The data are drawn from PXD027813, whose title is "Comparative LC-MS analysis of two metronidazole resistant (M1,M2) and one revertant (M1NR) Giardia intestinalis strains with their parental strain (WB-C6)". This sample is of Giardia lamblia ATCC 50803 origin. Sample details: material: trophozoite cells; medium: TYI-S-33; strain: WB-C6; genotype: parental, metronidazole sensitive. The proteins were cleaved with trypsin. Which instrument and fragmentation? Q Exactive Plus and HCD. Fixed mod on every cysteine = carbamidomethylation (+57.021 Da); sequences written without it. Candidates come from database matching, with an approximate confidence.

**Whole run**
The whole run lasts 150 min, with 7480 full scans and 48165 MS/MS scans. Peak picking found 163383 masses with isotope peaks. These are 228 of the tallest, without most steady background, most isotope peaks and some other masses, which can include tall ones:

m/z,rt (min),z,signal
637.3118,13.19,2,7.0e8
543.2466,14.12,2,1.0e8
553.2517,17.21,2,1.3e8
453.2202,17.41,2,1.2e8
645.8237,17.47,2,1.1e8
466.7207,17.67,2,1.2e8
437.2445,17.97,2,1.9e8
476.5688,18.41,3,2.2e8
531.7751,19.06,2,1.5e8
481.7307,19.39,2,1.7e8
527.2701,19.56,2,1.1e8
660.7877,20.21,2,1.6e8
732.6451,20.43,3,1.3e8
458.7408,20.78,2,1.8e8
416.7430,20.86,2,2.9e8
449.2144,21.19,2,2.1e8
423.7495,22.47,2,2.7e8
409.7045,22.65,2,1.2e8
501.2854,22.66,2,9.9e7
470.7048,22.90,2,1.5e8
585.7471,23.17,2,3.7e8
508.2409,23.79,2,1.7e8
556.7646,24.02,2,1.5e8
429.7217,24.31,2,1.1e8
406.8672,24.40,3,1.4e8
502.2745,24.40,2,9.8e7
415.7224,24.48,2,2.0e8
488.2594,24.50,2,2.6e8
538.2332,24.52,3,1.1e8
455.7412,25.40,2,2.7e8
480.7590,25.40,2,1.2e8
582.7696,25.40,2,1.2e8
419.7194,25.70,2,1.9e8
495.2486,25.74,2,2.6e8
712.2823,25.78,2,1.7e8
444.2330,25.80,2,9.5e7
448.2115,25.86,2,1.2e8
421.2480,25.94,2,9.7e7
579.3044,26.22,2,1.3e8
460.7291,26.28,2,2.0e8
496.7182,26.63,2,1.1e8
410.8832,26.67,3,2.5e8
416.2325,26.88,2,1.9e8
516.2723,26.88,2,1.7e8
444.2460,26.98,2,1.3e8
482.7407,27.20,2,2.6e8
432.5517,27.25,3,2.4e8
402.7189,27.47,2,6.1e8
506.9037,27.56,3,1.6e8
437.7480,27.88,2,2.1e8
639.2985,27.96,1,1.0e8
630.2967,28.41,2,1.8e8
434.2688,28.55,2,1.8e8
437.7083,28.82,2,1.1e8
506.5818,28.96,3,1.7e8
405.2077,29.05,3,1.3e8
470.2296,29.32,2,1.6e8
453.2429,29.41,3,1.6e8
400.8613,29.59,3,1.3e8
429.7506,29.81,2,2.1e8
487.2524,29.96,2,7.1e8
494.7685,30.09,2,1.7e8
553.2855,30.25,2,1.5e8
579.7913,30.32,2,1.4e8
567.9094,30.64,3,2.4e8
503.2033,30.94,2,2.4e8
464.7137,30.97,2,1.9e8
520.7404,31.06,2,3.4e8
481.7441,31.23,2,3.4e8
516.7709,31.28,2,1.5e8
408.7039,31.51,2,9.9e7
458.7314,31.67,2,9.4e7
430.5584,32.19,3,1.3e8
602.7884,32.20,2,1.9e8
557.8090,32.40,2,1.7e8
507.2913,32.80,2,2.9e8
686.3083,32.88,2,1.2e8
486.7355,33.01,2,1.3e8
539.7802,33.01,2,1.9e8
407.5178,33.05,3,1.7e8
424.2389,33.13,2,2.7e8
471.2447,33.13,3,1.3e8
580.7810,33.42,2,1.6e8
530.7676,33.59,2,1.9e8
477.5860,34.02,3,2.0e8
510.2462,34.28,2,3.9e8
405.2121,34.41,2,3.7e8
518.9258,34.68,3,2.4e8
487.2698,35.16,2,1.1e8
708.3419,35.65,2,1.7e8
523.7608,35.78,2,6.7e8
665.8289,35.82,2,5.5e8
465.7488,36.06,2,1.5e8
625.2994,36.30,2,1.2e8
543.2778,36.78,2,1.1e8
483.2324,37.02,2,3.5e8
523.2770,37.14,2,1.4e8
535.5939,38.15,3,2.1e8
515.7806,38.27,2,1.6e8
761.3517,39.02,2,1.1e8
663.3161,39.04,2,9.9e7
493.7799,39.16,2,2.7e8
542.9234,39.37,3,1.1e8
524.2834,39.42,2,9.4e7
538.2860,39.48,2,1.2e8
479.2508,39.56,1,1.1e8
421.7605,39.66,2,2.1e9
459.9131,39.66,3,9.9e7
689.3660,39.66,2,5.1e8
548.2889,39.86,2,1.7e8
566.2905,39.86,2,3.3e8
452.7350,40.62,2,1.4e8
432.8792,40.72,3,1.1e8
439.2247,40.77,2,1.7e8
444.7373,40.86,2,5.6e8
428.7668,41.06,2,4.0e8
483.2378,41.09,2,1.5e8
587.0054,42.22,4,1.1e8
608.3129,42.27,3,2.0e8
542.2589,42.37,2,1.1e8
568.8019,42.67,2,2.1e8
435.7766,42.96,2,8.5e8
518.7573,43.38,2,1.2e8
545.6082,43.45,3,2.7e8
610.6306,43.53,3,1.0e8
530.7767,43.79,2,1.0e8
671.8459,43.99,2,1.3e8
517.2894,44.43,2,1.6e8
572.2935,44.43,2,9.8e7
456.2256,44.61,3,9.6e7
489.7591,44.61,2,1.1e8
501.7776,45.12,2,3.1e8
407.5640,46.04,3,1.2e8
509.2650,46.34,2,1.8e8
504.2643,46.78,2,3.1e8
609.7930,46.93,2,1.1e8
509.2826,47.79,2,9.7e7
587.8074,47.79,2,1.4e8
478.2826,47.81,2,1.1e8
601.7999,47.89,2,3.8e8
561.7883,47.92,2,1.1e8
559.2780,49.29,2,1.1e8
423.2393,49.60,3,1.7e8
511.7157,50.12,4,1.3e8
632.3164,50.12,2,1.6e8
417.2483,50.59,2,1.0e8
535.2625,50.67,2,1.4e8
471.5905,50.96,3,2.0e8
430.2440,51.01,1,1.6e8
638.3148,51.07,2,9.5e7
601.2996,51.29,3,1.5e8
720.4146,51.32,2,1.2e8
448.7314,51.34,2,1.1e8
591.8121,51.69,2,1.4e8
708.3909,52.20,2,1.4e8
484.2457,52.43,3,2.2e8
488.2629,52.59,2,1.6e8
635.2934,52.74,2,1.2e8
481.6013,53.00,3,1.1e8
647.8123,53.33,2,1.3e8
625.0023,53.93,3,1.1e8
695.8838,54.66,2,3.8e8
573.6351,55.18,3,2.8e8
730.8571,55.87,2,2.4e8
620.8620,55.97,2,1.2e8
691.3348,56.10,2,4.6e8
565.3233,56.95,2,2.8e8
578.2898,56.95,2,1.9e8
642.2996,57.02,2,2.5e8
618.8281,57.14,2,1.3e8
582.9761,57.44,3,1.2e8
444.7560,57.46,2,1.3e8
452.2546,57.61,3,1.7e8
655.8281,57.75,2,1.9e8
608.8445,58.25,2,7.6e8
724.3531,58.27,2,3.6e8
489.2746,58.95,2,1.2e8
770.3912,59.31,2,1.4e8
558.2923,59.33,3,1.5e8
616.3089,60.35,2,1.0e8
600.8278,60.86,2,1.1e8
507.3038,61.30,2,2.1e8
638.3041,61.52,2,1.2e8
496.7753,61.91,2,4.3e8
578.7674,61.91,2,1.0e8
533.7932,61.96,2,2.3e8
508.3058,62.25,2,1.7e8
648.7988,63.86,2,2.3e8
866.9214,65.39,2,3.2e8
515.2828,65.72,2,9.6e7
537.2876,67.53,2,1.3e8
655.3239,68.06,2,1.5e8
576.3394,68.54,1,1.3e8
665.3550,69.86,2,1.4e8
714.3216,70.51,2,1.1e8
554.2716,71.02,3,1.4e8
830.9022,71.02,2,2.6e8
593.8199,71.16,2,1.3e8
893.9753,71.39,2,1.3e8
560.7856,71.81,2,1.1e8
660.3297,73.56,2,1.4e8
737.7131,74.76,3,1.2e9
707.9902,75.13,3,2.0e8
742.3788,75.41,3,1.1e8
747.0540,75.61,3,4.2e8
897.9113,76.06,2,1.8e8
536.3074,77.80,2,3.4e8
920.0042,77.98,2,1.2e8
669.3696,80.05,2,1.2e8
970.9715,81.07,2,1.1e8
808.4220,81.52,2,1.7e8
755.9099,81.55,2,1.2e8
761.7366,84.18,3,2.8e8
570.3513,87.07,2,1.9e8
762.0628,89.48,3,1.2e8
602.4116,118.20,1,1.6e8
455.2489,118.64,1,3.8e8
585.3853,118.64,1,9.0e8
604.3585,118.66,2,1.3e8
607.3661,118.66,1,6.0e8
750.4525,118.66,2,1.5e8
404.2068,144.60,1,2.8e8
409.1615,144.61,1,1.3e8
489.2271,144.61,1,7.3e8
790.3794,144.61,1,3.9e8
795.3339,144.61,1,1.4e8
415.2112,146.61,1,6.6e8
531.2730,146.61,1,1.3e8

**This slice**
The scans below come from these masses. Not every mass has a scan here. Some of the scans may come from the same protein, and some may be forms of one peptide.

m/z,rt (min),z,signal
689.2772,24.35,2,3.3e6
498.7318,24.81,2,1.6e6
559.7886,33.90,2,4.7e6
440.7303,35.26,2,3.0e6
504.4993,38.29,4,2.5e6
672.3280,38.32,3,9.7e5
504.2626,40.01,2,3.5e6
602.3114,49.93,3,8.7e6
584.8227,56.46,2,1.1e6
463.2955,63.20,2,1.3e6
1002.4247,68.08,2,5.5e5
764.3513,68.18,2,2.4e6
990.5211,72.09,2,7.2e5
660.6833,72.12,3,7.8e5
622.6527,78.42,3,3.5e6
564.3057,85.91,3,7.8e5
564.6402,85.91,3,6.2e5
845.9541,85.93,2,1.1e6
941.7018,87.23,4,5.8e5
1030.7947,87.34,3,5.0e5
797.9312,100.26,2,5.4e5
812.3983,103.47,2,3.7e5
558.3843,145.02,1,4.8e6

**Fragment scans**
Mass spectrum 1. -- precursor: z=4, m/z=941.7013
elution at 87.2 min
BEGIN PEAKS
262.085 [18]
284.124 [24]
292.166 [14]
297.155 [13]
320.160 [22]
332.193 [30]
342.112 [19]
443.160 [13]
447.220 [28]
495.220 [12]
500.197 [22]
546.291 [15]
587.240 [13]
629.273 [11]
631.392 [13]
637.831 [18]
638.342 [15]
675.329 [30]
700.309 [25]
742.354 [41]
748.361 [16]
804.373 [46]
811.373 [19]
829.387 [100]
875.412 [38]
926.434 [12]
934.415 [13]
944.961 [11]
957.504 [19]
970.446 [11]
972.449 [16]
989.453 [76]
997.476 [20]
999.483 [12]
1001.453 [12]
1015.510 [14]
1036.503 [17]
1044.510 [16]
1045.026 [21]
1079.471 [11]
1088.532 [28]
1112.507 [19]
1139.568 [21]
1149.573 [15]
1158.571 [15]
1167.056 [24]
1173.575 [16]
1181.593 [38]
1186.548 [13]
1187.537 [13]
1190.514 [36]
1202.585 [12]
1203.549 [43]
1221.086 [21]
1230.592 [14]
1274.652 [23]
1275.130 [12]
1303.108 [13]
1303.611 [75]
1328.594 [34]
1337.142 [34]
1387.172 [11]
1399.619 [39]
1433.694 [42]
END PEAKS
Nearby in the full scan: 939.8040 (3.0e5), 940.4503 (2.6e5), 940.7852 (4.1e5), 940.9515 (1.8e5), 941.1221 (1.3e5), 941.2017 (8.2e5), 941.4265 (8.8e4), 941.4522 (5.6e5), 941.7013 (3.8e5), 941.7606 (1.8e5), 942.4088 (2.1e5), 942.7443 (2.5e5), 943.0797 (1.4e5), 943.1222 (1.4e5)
Top hit: DRPEMLSPADTDAPLVLHAGPMGSVDVNAEEVDGQK selected as M+3 (confidence 99%)
Labelled peaks: {"829.387": "b7", "989.453": "y9", "804.373": "y7", "1203.549": "y11", "742.354": "b6", "1399.619": "b13", "1181.593": "y23 2+", "875.412": "y8", "1328.594": "b12", "1337.142": "b26 2+", "332.193": "y3", "675.329": "y6", "1088.532": "y10", "447.220": "y4", "700.309": "b13 2+", "284.124": "internal-PAD", "500.197": "internal-PADTD", "1221.086": "b24-H2O 2+", "997.476": "b9", "811.373": "b7-H2O", "1112.507": "b10", "546.291": "y5", "1015.510": "b19 2+", "631.392": "internal-PLVLHA", "926.434": "b8", "629.273": "b5", "970.446": "y19 2+"}

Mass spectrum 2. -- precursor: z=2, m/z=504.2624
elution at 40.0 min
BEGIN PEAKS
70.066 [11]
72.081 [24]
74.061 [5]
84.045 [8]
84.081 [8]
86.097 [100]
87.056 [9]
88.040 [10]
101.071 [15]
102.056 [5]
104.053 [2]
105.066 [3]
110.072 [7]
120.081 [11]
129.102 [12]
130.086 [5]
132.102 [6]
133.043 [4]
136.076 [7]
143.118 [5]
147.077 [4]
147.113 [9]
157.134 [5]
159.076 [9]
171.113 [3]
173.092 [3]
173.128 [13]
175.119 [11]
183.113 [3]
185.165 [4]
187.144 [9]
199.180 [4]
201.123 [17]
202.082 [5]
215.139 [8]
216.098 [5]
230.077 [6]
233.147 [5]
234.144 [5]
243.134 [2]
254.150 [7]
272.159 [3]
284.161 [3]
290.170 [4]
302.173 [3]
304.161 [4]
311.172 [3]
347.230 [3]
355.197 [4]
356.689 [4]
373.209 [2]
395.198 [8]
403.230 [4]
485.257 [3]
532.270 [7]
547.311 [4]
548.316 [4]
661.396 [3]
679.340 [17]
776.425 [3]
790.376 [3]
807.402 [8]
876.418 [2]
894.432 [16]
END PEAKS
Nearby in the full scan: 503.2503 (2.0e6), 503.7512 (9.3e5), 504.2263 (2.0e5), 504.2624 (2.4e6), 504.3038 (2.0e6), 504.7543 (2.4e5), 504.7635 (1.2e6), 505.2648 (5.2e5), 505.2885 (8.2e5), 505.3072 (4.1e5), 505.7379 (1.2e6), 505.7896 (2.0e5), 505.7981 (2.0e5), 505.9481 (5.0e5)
Top hit: ISQFEVER (confidence 99%)
Labelled peaks: {"86.097": "immonium L/I", "72.081": "immonium V", "201.123": "b2", "679.340": "y5", "894.432": "y7", "101.071": "immonium Q", "173.128": "a2", "120.081": "immonium F", "175.119": "y1", "807.402": "y6", "395.198": "y6-H2O 2+", "84.045": "immonium E-H2O", "532.270": "y4", "216.098": "internal-SQ", "102.056": "immonium E", "403.230": "y3", "304.161": "y2", "790.376": "y6-NH3", "183.113": "b2-H2O", "311.172": "b3-H2O", "876.418": "y7-H2O"}

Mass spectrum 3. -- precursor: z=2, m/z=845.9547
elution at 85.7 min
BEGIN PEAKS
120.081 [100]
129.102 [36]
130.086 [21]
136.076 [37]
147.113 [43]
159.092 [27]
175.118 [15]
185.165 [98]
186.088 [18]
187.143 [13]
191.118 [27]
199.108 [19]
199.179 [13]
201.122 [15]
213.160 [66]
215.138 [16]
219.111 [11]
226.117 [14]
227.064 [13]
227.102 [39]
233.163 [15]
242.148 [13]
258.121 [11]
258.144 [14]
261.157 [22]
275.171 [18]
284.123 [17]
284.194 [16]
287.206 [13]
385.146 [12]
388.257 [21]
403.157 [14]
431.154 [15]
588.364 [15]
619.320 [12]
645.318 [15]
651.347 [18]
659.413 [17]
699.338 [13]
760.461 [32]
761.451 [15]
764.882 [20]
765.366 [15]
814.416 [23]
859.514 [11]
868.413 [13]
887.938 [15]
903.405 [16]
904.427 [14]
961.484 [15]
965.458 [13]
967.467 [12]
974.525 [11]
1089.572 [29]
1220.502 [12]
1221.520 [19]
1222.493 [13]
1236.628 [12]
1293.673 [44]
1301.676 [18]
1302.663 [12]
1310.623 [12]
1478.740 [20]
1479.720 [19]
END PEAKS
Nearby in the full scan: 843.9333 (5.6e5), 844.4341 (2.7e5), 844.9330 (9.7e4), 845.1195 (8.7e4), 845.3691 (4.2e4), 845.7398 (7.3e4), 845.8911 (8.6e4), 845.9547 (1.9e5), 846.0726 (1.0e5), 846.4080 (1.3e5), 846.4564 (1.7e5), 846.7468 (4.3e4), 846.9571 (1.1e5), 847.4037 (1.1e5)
Top hit: LVGQGFDDVTASILQK (confidence 99%)
Labelled peaks: {"120.081": "immonium F", "185.165": "a2", "213.160": "b2", "1293.673": "y12", "147.113": "y1", "129.102": "y1-H2O", "760.461": "y7", "1089.572": "y10", "130.086": "y1-NH3", "388.257": "y3", "1478.740": "y14", "275.171": "y2", "186.088": "internal-GQ", "659.413": "y6", "588.364": "y5", "201.122": "internal-VT", "258.144": "y2-NH3", "242.148": "internal-LQ", "699.338": "b7-H2O", "1236.628": "y11", "859.514": "y8"}

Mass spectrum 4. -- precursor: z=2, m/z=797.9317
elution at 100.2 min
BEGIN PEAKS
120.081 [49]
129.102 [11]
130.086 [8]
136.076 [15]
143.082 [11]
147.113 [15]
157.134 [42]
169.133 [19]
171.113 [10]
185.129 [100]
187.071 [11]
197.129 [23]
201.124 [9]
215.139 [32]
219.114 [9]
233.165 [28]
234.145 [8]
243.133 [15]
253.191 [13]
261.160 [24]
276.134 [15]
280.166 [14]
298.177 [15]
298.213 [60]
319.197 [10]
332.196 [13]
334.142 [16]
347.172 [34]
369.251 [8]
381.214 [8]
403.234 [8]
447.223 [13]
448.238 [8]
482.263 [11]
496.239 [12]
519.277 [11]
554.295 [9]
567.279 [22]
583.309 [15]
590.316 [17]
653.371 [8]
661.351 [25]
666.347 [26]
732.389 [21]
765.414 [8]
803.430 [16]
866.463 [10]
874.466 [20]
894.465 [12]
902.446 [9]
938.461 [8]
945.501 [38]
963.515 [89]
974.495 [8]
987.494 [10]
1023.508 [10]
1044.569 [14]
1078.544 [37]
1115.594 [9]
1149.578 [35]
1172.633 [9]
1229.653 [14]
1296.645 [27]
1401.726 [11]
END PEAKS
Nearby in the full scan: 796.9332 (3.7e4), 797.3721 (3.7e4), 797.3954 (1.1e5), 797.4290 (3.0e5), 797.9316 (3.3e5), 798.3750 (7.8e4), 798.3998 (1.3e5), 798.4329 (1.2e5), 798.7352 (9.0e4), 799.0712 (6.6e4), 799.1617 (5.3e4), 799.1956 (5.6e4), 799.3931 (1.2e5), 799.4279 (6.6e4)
Top hit: ALLFADPTVVADFSK selected as M+1 (confidence 99%)
Labelled peaks: {"185.129": "b2", "963.515": "y9", "298.213": "b3", "120.081": "immonium F", "157.134": "a2", "945.501": "y9-H2O", "1078.544": "y10", "1149.578": "y11", "233.165": "internal-LF-CO", "1296.645": "y12", "666.347": "y6", "261.160": "internal-LF", "567.279": "y5", "334.142": "internal-FAD", "298.177": "internal-PTV", "583.309": "internal-PTVVAD", "147.113": "y1", "280.166": "internal-PTV-H2O", "332.196": "internal-LFA", "447.223": "internal-LFAD", "496.239": "y4", "129.102": "y1-H2O", "187.071": "internal-AD", "482.263": "y9 2+", "171.113": "internal-VA", "866.463": "y8", "219.114": "internal-FA", "201.124": "internal-TV", "234.145": "y2", "765.414": "y7", "381.214": "y3", "130.086": "y1-NH3"}

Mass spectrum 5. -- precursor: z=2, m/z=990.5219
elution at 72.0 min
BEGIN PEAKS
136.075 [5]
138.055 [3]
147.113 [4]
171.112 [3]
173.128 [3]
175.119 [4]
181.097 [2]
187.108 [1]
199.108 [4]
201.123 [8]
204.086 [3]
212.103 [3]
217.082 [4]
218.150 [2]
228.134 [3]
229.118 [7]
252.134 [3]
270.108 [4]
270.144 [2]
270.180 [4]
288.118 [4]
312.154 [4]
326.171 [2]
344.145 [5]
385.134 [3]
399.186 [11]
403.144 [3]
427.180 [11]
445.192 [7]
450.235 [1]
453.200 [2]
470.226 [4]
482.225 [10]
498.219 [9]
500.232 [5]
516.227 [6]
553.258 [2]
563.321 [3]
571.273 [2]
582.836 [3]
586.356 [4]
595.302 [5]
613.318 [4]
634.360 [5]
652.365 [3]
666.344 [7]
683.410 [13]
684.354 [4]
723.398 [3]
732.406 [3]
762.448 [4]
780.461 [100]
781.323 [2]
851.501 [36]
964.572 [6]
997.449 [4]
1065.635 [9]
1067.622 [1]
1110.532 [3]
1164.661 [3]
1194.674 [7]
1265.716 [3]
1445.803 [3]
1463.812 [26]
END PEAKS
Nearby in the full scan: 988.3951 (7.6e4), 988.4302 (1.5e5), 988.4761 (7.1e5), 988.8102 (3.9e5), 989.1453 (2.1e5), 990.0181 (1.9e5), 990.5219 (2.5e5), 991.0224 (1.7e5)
Top hit: DLDTAPTAETIAPPPSALAK selected as M+1 (confidence 99%)
Labelled peaks: {"780.461": "y8", "851.501": "y9", "1463.812": "y15", "683.410": "y7", "427.180": "b4-H2O", "399.186": "internal-PTAE", "1065.635": "y11", "498.219": "b5-H2O", "201.123": "a2", "445.192": "b4", "1194.674": "y12", "229.118": "b2", "516.227": "b5", "964.572": "y10", "500.232": "internal-PTAET", "344.145": "b3", "613.318": "internal-PTAETI", "586.356": "y6", "270.108": "internal-DTA-H2O", "288.118": "internal-DTA", "199.108": "internal-PT", "997.449": "b10-H2O", "147.113": "y1", "217.082": "internal-DT", "762.448": "y8-H2O", "1265.716": "y13", "1445.803": "y15-H2O", "563.321": "internal-PPPSAL", "723.398": "y15-H2O 2+", "1110.532": "b11-H2O", "171.112": "internal-PT-CO", "252.134": "internal-TAP-H2O", "732.406": "y15 2+", "270.144": "internal-TAP", "218.150": "y2", "181.097": "internal-PT-H2O", "450.235": "internal-PPPSA"}

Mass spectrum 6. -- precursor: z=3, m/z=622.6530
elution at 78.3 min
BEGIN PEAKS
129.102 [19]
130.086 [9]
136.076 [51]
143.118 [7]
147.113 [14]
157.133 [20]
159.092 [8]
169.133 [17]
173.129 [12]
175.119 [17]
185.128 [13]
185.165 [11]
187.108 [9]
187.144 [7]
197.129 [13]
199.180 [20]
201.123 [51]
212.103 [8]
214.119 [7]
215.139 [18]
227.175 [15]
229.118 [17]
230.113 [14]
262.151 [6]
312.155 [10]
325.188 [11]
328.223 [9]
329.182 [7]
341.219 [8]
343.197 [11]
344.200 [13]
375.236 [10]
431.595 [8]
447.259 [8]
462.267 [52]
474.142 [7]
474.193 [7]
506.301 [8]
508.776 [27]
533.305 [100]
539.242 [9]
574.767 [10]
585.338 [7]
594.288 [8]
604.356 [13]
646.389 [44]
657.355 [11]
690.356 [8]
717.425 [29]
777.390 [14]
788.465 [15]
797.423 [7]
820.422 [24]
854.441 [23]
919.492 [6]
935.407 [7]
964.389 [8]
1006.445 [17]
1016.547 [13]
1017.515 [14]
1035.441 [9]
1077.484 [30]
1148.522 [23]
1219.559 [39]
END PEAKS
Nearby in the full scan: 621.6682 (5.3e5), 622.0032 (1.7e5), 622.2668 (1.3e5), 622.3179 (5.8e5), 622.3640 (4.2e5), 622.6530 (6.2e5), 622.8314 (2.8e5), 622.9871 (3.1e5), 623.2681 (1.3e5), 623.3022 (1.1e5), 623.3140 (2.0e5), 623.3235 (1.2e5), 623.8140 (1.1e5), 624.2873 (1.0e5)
Top hit: LLDDHPEDAAAAIASISR selected as M+1 (confidence 99%)
Labelled peaks: {"533.305": "y5", "462.267": "y4", "201.123": "internal-SI", "646.389": "y6", "1219.559": "b12", "1077.484": "b10", "717.425": "y7", "1148.522": "b11", "157.133": "internal-AI-CO", "199.180": "a2", "1006.445": "b9", "175.119": "y1", "229.118": "internal-LD", "788.465": "y8", "227.175": "b2", "185.128": "internal-AI", "173.129": "internal-SI-CO", "343.197": "internal-AIAS", "375.236": "y3", "574.767": "b11 2+", "539.242": "b10 2+", "594.288": "b5", "214.119": "internal-AAA", "935.407": "b8", "262.151": "y2"}

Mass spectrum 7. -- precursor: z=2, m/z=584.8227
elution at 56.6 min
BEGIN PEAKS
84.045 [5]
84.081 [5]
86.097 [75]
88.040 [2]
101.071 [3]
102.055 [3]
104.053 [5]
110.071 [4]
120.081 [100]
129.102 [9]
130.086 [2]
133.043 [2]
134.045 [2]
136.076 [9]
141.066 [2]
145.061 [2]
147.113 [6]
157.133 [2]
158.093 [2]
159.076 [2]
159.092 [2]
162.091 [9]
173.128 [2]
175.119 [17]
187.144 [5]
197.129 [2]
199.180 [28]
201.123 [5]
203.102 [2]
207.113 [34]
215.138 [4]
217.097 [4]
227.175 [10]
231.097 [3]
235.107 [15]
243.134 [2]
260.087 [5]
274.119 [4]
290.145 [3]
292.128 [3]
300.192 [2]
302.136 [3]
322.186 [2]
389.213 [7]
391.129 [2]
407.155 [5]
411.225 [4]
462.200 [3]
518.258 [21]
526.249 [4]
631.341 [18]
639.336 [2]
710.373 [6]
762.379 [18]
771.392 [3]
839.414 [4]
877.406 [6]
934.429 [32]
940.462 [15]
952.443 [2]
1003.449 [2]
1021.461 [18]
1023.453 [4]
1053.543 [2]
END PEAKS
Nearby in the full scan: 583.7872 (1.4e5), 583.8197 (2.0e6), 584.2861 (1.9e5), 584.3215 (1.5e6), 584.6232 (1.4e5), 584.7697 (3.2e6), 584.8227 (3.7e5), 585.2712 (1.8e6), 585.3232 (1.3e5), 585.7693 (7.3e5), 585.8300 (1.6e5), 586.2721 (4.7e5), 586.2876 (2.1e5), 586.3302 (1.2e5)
Top hit: ILTEAIDTYK selected as M+2 (confidence 99%)
Labelled peaks: {"86.097": "immonium L/I", "199.180": "a2", "940.462": "y8", "227.175": "b2", "129.102": "y1-H2O", "136.076": "immonium Y", "147.113": "y1", "710.373": "y6", "84.045": "immonium E-H2O", "84.081": "immonium K-NH3", "411.225": "y3", "526.249": "y4", "839.414": "y7", "102.055": "immonium E", "302.136": "internal-TEA", "639.336": "y5", "88.040": "immonium D", "130.086": "y1-NH3", "1053.543": "y9"}

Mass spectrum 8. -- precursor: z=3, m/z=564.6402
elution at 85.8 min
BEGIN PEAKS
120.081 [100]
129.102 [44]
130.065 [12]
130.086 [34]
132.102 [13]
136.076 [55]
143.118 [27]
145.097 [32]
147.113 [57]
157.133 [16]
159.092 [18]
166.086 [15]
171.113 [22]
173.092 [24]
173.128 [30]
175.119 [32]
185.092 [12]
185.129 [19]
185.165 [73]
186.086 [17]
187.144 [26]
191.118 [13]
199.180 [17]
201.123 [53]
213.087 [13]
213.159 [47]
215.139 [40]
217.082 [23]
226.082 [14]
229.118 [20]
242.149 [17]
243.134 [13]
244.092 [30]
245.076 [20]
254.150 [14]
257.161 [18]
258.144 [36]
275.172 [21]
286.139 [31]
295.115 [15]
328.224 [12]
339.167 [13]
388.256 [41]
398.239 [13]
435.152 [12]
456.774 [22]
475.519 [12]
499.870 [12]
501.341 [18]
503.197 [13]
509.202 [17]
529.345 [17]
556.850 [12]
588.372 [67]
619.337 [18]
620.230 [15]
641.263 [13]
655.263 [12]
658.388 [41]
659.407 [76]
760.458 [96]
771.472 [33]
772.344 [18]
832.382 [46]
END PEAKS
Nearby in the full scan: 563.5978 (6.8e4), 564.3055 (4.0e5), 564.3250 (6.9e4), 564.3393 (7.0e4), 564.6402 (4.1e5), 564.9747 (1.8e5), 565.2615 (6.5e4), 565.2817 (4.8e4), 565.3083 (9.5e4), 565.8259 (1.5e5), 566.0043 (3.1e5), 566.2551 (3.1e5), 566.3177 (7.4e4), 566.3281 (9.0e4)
Top hit: LVGQGFDDVTASILQK selected as M+1 (confidence 99%)
Labelled peaks: {"120.081": "immonium F", "760.458": "y7", "659.407": "y6", "185.165": "a2", "588.372": "y5", "147.113": "y1", "201.123": "internal-VT", "213.159": "b2", "832.382": "b8", "129.102": "y1-H2O", "388.256": "y3", "258.144": "y2-NH3", "130.086": "y1-NH3", "145.097": "internal-TA-CO", "173.128": "internal-VT-CO", "173.092": "internal-TA", "275.172": "y2", "501.341": "y4", "257.161": "y2-H2O", "186.086": "internal-GQ", "242.149": "internal-LQ", "398.239": "b4", "435.152": "internal-GFDD"}

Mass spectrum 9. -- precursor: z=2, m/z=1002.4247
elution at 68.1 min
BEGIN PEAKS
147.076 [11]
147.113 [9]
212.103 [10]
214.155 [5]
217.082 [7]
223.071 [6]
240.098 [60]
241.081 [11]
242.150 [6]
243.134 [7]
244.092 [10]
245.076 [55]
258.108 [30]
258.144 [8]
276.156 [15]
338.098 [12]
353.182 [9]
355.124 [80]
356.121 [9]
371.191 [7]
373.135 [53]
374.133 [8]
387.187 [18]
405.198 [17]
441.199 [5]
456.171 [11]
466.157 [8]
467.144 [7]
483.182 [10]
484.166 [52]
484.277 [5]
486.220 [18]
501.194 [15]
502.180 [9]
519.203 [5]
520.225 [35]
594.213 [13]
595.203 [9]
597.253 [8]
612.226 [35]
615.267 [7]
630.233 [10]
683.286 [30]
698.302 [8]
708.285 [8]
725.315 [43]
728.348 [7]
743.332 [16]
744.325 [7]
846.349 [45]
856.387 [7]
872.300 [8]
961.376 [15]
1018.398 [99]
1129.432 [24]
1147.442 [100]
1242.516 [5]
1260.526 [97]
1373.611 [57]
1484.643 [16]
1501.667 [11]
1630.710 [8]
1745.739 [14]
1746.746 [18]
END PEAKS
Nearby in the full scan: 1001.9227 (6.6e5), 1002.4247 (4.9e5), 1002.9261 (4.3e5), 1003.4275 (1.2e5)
Top hit: EQDEQLLEGDYYDEEK selected as M+1 (confidence 99%)
Labelled peaks: {"1147.442": "y9", "1018.398": "y8", "1260.526": "y10", "355.124": "b3-H2O", "240.098": "b2-H2O", "1373.611": "y11", "245.076": "internal-DE", "373.135": "b3", "484.166": "b4-H2O", "846.349": "y6", "725.315": "b6-H2O", "520.225": "y4", "612.226": "b5-H2O", "683.286": "y5", "258.108": "b2", "1129.432": "y9-H2O", "387.187": "y3-H2O", "1746.746": "y14 isotope", "486.220": "internal-DEQL", "405.198": "y3", "1484.643": "y12-NH3", "501.194": "y8-NH3 2+", "961.376": "y7", "276.156": "y2", "1745.739": "y14", "1501.667": "y12", "241.081": "b2-NH3", "630.233": "b5", "244.092": "internal-QD", "147.113": "y1", "502.180": "b4", "353.182": "internal-EQL-H2O", "258.144": "y2-H2O", "1630.710": "y13", "243.134": "internal-LE", "371.191": "internal-EQL", "217.082": "internal-DE-CO", "242.150": "internal-QL", "1242.516": "y10-H2O", "214.155": "internal-QL-CO", "484.277": "internal-EQLL"}

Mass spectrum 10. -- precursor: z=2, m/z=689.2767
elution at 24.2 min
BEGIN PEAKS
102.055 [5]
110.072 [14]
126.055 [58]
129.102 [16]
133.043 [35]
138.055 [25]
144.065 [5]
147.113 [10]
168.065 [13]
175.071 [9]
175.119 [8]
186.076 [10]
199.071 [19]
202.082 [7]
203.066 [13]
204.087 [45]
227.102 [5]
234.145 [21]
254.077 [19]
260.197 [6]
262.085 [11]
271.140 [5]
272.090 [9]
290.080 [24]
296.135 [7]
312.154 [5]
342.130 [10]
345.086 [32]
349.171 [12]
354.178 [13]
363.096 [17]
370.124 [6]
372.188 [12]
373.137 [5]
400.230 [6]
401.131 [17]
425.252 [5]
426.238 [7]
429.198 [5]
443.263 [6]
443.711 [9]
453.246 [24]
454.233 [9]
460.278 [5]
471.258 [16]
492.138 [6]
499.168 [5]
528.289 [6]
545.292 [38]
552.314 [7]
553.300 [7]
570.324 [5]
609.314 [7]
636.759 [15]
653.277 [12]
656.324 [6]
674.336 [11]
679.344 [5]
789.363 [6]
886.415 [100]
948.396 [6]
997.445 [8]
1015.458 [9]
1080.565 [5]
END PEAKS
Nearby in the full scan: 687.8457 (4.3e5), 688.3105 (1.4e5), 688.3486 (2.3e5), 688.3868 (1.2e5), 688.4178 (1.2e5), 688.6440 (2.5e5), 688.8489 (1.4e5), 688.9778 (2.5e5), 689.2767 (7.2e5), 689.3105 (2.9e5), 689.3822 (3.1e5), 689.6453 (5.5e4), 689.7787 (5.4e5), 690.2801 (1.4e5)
Top hit: DSCEPDEPVDSK (confidence 99%)
Labelled peaks: {"886.415": "y8", "545.292": "y5", "133.043": "immonium C(cam)", "345.086": "b3-H2O", "234.145": "y2", "363.096": "b3", "129.102": "y1-H2O", "203.066": "b2", "653.277": "internal-PDEPVD", "349.171": "y3", "674.336": "y6", "342.130": "internal-EPD", "147.113": "y1", "443.711": "y8 2+", "1015.458": "y9", "175.071": "a2", "997.445": "y9-H2O", "492.138": "b4", "656.324": "y6-H2O", "789.363": "y7", "102.055": "immonium E", "312.154": "internal-PVD"}

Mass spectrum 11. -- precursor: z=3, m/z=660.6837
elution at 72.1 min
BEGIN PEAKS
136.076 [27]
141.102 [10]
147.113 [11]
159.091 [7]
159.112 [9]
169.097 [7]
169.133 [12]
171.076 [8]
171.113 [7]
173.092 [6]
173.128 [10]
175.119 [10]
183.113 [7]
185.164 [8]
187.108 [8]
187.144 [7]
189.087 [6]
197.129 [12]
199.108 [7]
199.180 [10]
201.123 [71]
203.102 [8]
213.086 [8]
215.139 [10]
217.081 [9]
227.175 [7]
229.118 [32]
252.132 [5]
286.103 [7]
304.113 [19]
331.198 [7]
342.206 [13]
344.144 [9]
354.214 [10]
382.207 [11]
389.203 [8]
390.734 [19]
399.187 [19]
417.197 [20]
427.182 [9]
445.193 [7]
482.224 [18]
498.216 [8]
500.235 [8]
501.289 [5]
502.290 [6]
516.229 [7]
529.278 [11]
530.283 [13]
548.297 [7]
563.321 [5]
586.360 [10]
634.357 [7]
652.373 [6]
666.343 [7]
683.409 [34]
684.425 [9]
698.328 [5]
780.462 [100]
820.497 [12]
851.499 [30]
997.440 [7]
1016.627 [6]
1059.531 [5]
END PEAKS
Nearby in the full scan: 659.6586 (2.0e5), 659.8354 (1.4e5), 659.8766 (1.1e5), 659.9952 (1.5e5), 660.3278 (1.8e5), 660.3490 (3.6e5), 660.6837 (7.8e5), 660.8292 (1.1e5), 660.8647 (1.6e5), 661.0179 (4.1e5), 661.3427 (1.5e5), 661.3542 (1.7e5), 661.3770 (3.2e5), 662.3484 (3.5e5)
Top hit: DLDTAPTAETIAPPPSALAK selected as M+1 (confidence 90%)
Labelled peaks: {"780.462": "y8", "201.123": "a2", "683.409": "y7", "229.118": "b2", "851.499": "y9", "417.197": "a4", "390.734": "y8 2+", "399.187": "internal-PTAE", "342.206": "y7 2+", "197.129": "internal-TI-H2O", "147.113": "y1", "586.360": "y6", "215.139": "internal-TI", "141.102": "internal-AP-CO", "344.144": "b3", "217.081": "internal-DT", "427.182": "b4-H2O", "500.235": "internal-PTAET", "498.216": "b5-H2O", "169.097": "internal-AP", "445.193": "b4", "516.229": "b5", "187.144": "internal-TI-CO", "997.440": "b10-H2O", "171.113": "internal-PT-CO", "199.108": "internal-PT", "173.092": "internal-TA", "189.087": "internal-DT-CO", "563.321": "internal-PPPSAL"}

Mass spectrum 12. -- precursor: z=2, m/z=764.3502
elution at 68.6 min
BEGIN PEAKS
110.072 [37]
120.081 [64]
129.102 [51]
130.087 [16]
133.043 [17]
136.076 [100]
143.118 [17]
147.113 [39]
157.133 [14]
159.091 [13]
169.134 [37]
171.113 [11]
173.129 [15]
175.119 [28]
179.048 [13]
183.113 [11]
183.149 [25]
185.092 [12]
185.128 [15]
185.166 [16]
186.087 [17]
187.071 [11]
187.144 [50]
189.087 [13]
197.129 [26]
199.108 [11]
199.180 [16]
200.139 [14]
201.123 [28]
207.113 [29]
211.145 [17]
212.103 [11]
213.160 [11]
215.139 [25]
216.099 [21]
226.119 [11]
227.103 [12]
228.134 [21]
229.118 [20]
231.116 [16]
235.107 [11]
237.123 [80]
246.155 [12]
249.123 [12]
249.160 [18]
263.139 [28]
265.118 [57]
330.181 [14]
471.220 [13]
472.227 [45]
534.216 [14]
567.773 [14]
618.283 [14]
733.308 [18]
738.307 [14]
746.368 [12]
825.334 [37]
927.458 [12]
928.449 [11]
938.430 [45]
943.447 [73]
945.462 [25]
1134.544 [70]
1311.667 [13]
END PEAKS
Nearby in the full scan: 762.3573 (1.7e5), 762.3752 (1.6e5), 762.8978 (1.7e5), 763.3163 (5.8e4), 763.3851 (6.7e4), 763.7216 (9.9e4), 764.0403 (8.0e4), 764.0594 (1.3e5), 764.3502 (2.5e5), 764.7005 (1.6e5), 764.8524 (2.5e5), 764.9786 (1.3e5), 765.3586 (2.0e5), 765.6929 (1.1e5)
Top hit: TYEPVLSDDDFAR (confidence 99%)
Labelled peaks: {"136.076": "immonium Y", "237.123": "a2", "1134.544": "y10", "120.081": "immonium F", "265.118": "b2", "938.430": "y8", "825.334": "y7", "175.119": "y1", "567.773": "y10 2+", "738.307": "y6", "246.155": "y2"}

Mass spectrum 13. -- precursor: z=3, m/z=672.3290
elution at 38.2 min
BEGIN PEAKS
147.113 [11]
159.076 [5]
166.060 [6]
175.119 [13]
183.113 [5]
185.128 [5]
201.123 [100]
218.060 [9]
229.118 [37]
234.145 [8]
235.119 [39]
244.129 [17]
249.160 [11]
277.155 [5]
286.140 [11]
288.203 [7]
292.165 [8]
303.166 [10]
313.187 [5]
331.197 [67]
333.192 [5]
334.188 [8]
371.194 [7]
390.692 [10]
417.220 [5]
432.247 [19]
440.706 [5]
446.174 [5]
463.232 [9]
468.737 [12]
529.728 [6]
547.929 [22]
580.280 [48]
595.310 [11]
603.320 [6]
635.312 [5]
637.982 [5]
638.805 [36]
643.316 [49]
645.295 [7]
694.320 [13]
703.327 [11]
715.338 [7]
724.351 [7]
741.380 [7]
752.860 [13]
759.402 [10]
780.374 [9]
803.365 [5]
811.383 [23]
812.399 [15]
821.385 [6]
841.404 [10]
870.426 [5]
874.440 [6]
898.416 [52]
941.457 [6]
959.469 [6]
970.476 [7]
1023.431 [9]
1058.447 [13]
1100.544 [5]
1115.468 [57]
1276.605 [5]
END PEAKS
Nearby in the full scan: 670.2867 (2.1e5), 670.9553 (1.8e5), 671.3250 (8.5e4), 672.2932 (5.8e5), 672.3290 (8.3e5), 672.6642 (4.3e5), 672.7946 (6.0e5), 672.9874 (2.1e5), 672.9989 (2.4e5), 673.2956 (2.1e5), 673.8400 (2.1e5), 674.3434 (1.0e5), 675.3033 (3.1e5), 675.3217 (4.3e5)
Top hit: LYPHVEPAGDGVHPEGANR (confidence 99%)
Labelled peaks: {"643.316": "y6", "580.280": "y17 3+", "638.805": "y13 2+", "547.929": "y16 3+", "752.860": "y15 2+", "175.119": "y1", "694.320": "y14-H2O 2+", "468.737": "y9 2+", "703.327": "y14 2+", "249.160": "a2", "390.692": "y7 2+", "780.374": "y7", "463.232": "internal-PHVE", "334.188": "internal-PHV", "821.385": "y16 2+", "417.220": "y4", "277.155": "b2", "1276.605": "y13"}

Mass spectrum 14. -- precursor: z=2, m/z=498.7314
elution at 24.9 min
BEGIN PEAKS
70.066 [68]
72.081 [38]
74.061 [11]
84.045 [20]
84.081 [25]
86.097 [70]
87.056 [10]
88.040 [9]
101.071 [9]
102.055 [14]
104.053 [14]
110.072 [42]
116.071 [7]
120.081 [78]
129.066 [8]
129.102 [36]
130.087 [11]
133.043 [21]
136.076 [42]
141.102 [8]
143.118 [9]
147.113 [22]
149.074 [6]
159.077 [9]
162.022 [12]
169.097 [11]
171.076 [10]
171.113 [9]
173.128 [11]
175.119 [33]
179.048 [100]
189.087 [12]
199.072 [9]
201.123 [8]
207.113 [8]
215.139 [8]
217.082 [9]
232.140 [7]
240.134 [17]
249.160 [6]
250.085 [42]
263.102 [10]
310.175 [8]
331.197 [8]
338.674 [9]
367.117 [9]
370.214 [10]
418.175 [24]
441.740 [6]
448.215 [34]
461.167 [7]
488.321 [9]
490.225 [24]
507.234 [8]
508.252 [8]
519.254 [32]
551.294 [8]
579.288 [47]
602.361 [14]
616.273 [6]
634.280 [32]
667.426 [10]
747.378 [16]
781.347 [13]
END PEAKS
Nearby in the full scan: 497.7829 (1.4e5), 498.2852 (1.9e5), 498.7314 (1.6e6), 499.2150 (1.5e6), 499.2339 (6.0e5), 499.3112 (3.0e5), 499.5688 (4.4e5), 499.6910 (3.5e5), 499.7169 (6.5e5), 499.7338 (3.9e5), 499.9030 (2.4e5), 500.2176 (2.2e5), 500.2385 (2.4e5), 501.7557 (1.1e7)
Top hit: HGAELAPAAC (confidence 98%)
Labelled peaks: {"179.048": "y1", "86.097": "immonium L/I", "70.066": "immonium P", "579.288": "b6", "110.072": "immonium H", "250.085": "y2", "418.175": "y4", "133.043": "immonium C(cam)", "84.045": "immonium E-H2O", "240.134": "internal-APA", "747.378": "b8", "102.055": "immonium E", "338.674": "b7 2+", "508.252": "b5", "551.294": "a6"}

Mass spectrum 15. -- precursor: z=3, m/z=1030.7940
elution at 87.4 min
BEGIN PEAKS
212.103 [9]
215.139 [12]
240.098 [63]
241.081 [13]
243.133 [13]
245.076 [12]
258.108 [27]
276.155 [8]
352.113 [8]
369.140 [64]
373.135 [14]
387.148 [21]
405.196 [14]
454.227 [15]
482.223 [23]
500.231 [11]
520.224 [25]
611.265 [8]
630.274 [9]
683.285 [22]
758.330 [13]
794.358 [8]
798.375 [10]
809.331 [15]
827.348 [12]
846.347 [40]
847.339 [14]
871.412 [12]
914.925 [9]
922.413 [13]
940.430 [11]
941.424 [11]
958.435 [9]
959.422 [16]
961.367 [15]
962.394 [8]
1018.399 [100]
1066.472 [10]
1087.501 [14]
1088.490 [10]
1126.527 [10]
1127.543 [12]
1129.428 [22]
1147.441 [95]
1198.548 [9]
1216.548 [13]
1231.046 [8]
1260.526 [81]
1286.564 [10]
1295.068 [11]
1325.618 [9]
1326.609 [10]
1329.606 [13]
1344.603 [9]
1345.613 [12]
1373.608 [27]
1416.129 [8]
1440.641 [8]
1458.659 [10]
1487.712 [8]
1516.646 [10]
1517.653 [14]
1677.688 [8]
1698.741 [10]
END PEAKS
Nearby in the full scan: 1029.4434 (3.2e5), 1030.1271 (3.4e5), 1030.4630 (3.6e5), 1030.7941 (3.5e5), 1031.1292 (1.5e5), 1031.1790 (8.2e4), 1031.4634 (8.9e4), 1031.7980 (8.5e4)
Top hit: EQEIEDTLKEQDEQLLEGDYYDEEK selected as M+2 (confidence 99%)
Labelled peaks: {"1018.399": "y8", "1147.441": "y9", "1260.526": "y10", "369.140": "b3-H2O", "240.098": "b2-H2O", "846.347": "y6", "1373.608": "y11", "258.108": "b2", "520.224": "y4", "482.223": "b4-H2O", "683.285": "y5", "1129.428": "y9-H2O", "387.148": "b3", "961.367": "y7", "373.135": "internal-EQD", "405.196": "y3", "243.133": "internal-EI", "241.081": "b2-NH3", "245.076": "internal-ED", "215.139": "internal-TL", "827.348": "b7-H2O", "1295.068": "y21 2+", "940.430": "b8-H2O", "500.231": "b4", "1458.659": "b12", "1698.741": "b14-NH3", "1286.564": "y21-NH3 2+", "1326.609": "b11-NH3", "958.435": "b8", "1198.548": "b10-NH3", "1325.618": "b11-H2O", "914.925": "b15 2+", "794.358": "b13 2+", "1440.641": "b12-H2O", "1416.129": "y23 2+", "611.265": "b5-H2O", "276.155": "y2"}

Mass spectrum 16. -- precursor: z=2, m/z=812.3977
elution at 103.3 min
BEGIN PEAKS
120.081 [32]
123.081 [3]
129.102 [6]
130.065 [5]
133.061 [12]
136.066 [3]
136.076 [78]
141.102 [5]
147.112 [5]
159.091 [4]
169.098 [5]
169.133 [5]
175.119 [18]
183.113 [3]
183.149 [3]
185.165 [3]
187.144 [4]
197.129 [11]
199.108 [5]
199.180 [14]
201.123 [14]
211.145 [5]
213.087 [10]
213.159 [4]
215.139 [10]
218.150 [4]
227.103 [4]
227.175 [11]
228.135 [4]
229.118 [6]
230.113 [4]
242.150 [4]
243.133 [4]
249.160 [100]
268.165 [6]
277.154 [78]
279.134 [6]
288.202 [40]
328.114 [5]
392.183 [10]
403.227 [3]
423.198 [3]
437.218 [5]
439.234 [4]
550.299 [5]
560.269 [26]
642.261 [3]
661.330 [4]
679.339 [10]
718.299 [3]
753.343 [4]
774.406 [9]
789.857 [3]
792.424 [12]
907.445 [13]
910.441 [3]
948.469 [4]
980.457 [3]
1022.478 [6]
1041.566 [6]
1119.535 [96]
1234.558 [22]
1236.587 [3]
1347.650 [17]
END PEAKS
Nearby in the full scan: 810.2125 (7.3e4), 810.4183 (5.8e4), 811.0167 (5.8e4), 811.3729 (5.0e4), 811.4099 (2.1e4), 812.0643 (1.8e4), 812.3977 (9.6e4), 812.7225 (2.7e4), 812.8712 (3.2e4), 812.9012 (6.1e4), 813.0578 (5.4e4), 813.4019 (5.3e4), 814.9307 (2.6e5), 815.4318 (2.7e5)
Top hit: LYLDPDDLEFDLR (confidence 99%)
Labelled peaks: {"249.160": "a2", "1119.535": "y9", "277.154": "b2", "136.076": "immonium Y", "288.202": "y2", "120.081": "immonium F", "560.269": "y9 2+", "1234.558": "y10", "175.119": "y1", "1347.650": "y11", "201.123": "internal-LD-CO", "907.445": "y7", "792.424": "y6", "392.183": "internal-YLD", "679.339": "y5", "215.139": "internal-LE-CO", "213.087": "internal-DP", "1022.478": "y8", "229.118": "internal-LD", "550.299": "y4", "328.114": "internal-DPD", "661.330": "y5-H2O", "243.133": "internal-LE", "403.227": "y3"}

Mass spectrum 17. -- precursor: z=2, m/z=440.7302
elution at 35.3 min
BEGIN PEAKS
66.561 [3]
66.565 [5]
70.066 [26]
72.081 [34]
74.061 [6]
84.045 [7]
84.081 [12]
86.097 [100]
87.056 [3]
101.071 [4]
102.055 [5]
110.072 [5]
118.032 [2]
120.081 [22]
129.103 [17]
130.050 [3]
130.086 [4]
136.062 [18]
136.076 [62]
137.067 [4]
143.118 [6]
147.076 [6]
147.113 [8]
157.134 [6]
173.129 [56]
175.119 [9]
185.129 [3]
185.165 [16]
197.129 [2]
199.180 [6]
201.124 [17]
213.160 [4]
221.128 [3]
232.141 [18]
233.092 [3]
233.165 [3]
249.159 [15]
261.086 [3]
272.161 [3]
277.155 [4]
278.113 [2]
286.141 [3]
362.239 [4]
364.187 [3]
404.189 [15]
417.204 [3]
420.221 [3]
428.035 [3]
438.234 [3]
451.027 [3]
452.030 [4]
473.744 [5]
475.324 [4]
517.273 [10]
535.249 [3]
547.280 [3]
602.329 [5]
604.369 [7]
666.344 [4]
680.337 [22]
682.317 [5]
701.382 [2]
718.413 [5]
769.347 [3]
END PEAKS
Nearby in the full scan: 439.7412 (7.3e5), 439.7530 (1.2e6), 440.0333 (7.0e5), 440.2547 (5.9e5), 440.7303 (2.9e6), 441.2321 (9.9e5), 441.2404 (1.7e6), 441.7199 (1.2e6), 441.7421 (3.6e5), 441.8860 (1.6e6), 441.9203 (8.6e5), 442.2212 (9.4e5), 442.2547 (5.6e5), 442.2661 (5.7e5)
Top hit: SIYIGDGR (confidence 95%)
Labelled peaks: {"86.097": "immonium L/I", "136.076": "immonium Y", "173.129": "a2", "680.337": "y6", "232.141": "y2", "201.124": "b2", "249.159": "internal-IY-CO", "404.189": "y4", "517.273": "y5", "175.119": "y1", "277.155": "internal-IY", "364.187": "b3", "286.141": "internal-IGD"}

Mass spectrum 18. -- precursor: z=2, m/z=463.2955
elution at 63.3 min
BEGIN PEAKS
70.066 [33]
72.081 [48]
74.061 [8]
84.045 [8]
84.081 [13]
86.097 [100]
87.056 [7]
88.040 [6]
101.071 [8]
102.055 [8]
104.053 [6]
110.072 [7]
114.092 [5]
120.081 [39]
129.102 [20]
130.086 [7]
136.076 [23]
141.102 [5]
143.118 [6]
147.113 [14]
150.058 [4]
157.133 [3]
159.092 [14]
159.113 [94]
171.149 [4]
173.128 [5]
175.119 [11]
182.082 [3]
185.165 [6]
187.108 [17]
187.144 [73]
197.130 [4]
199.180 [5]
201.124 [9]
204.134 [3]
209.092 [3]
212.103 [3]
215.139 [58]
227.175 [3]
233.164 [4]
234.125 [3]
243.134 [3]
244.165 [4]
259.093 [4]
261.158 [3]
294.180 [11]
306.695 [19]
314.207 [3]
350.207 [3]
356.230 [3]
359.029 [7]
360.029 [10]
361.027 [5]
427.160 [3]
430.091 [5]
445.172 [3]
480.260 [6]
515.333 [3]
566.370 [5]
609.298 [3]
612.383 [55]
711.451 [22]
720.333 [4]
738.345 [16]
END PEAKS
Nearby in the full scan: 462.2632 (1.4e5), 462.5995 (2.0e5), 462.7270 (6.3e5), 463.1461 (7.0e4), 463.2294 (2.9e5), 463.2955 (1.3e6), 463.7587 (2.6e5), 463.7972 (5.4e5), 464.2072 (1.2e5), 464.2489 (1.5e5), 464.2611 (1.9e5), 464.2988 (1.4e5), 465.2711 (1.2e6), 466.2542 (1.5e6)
Top hit: TIVPNILR (confidence 95%)
Labelled peaks: {"86.097": "immonium L/I", "187.144": "a2", "215.139": "b2", "612.383": "y5", "72.081": "immonium V", "70.066": "immonium P", "711.451": "y6", "306.695": "y5 2+", "175.119": "y1", "74.061": "a1", "87.056": "immonium N", "199.180": "internal-IL-CO", "197.130": "b2-H2O", "212.103": "internal-PN", "356.230": "y6 2+", "515.333": "y4", "227.175": "internal-IL", "314.207": "b3"}

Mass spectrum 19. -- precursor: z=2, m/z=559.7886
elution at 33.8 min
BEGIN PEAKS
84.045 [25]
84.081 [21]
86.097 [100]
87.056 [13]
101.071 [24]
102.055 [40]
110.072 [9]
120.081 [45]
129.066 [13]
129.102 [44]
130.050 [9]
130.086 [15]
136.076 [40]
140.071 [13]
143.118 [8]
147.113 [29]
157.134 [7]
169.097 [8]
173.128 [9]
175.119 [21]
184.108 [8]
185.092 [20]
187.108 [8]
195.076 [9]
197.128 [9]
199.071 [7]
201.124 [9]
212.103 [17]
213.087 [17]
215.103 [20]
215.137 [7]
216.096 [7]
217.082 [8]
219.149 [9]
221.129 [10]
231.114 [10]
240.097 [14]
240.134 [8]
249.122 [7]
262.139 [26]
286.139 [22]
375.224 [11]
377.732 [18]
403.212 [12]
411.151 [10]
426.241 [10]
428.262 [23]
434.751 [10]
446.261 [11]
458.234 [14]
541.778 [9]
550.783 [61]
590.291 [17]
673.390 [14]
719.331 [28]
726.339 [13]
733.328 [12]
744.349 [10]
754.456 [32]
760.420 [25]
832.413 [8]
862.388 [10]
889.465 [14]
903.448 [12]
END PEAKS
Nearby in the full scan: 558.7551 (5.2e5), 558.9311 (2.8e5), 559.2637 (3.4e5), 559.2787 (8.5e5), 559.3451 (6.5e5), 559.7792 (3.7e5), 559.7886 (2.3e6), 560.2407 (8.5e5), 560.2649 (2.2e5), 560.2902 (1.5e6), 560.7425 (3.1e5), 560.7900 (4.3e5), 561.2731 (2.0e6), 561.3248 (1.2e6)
Top hit: QTESINALDK (confidence 99%)
Labelled peaks: {"86.097": "immonium L/I", "550.783": "precursor-H2O 2+", "129.102": "y1-H2O", "102.055": "immonium E", "147.113": "y1", "262.139": "y2", "84.045": "immonium E-H2O", "760.420": "y7", "101.071": "a1", "84.081": "immonium K-NH3", "212.103": "b2-H2O", "213.087": "b2-NH3", "130.086": "y1-NH3", "673.390": "y6", "889.465": "y8", "87.056": "immonium N", "726.339": "b7-H2O", "375.224": "y3", "446.261": "y4", "744.349": "b7"}

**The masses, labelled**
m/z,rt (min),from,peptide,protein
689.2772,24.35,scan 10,DSCEPDEPVDSK,Radial spokehead-like protein (A8BE66)
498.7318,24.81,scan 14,HGAELAPAAC,Radial spokehead-like protein (A8BE66)
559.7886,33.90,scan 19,QTESINALDK,Radial spokehead-like protein (A8BE66)
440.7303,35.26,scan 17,SIYIGDGR,Radial spokehead-like protein (A8BE66)
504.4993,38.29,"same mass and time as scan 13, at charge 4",LYPHVEPAGDGVHPEGANR,Radial spokehead-like protein (A8BE66)
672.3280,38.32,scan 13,LYPHVEPAGDGVHPEGANR,Radial spokehead-like protein (A8BE66)
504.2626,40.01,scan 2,ISQFEVER,Radial spokehead-like protein (A8BE66)
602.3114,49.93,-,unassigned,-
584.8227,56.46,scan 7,ILTEAIDTYK selected as M+2,Radial spokehead-like protein (A8BE66)
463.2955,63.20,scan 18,TIVPNILR,Radial spokehead-like protein (A8BE66)
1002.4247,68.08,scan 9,EQDEQLLEGDYYDEEK selected as M+1,Radial spokehead-like protein (A8BE66)
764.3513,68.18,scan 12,TYEPVLSDDDFAR,Radial spokehead-like protein (A8BE66)
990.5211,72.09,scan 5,DLDTAPTAETIAPPPSALAK selected as M+1,Radial spokehead-like protein (A8BE66)
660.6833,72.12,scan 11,DLDTAPTAETIAPPPSALAK selected as M+1,Radial spokehead-like protein (A8BE66)
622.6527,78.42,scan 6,LLDDHPEDAAAAIASISR selected as M+1,Radial spokehead-like protein (A8BE66)
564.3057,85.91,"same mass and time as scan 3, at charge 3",LVGQGFDDVTASILQK,Radial spokehead-like protein (A8BE66)
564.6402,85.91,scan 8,LVGQGFDDVTASILQK selected as M+1,Radial spokehead-like protein (A8BE66)
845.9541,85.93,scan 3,LVGQGFDDVTASILQK,Radial spokehead-like protein (A8BE66)
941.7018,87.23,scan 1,DRPEMLSPADTDAPLVLHAGPMGSVDVNAEEVDGQK selected as M+3,Radial spokehead-like protein (A8BE66)
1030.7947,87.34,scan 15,EQEIEDTLKEQDEQLLEGDYYDEEK selected as M+2,Radial spokehead-like protein (A8BE66)
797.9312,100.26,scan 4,ALLFADPTVVADFSK selected as M+1,Radial spokehead-like protein (A8BE66)
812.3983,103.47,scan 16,LYLDPDDLEFDLR,Radial spokehead-like protein (A8BE66)
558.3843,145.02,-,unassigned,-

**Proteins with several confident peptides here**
- Scans 1, 2, 3, 4, 5, 6, 7, 8, 9, 10, 11, 12, 13, 14, 15, 16, 17, 18 and 19: 17 peptides of Radial spokehead-like protein (GL50803_0016720, A8BE66). These scans cover residues 32-49, 66-78, 101-108, 115-130, 132-139, 194-213, 237-249, 258-276, 349-358, 382-408, 547-556, 623-647, 653-688 and 734-751 of its 840 residues.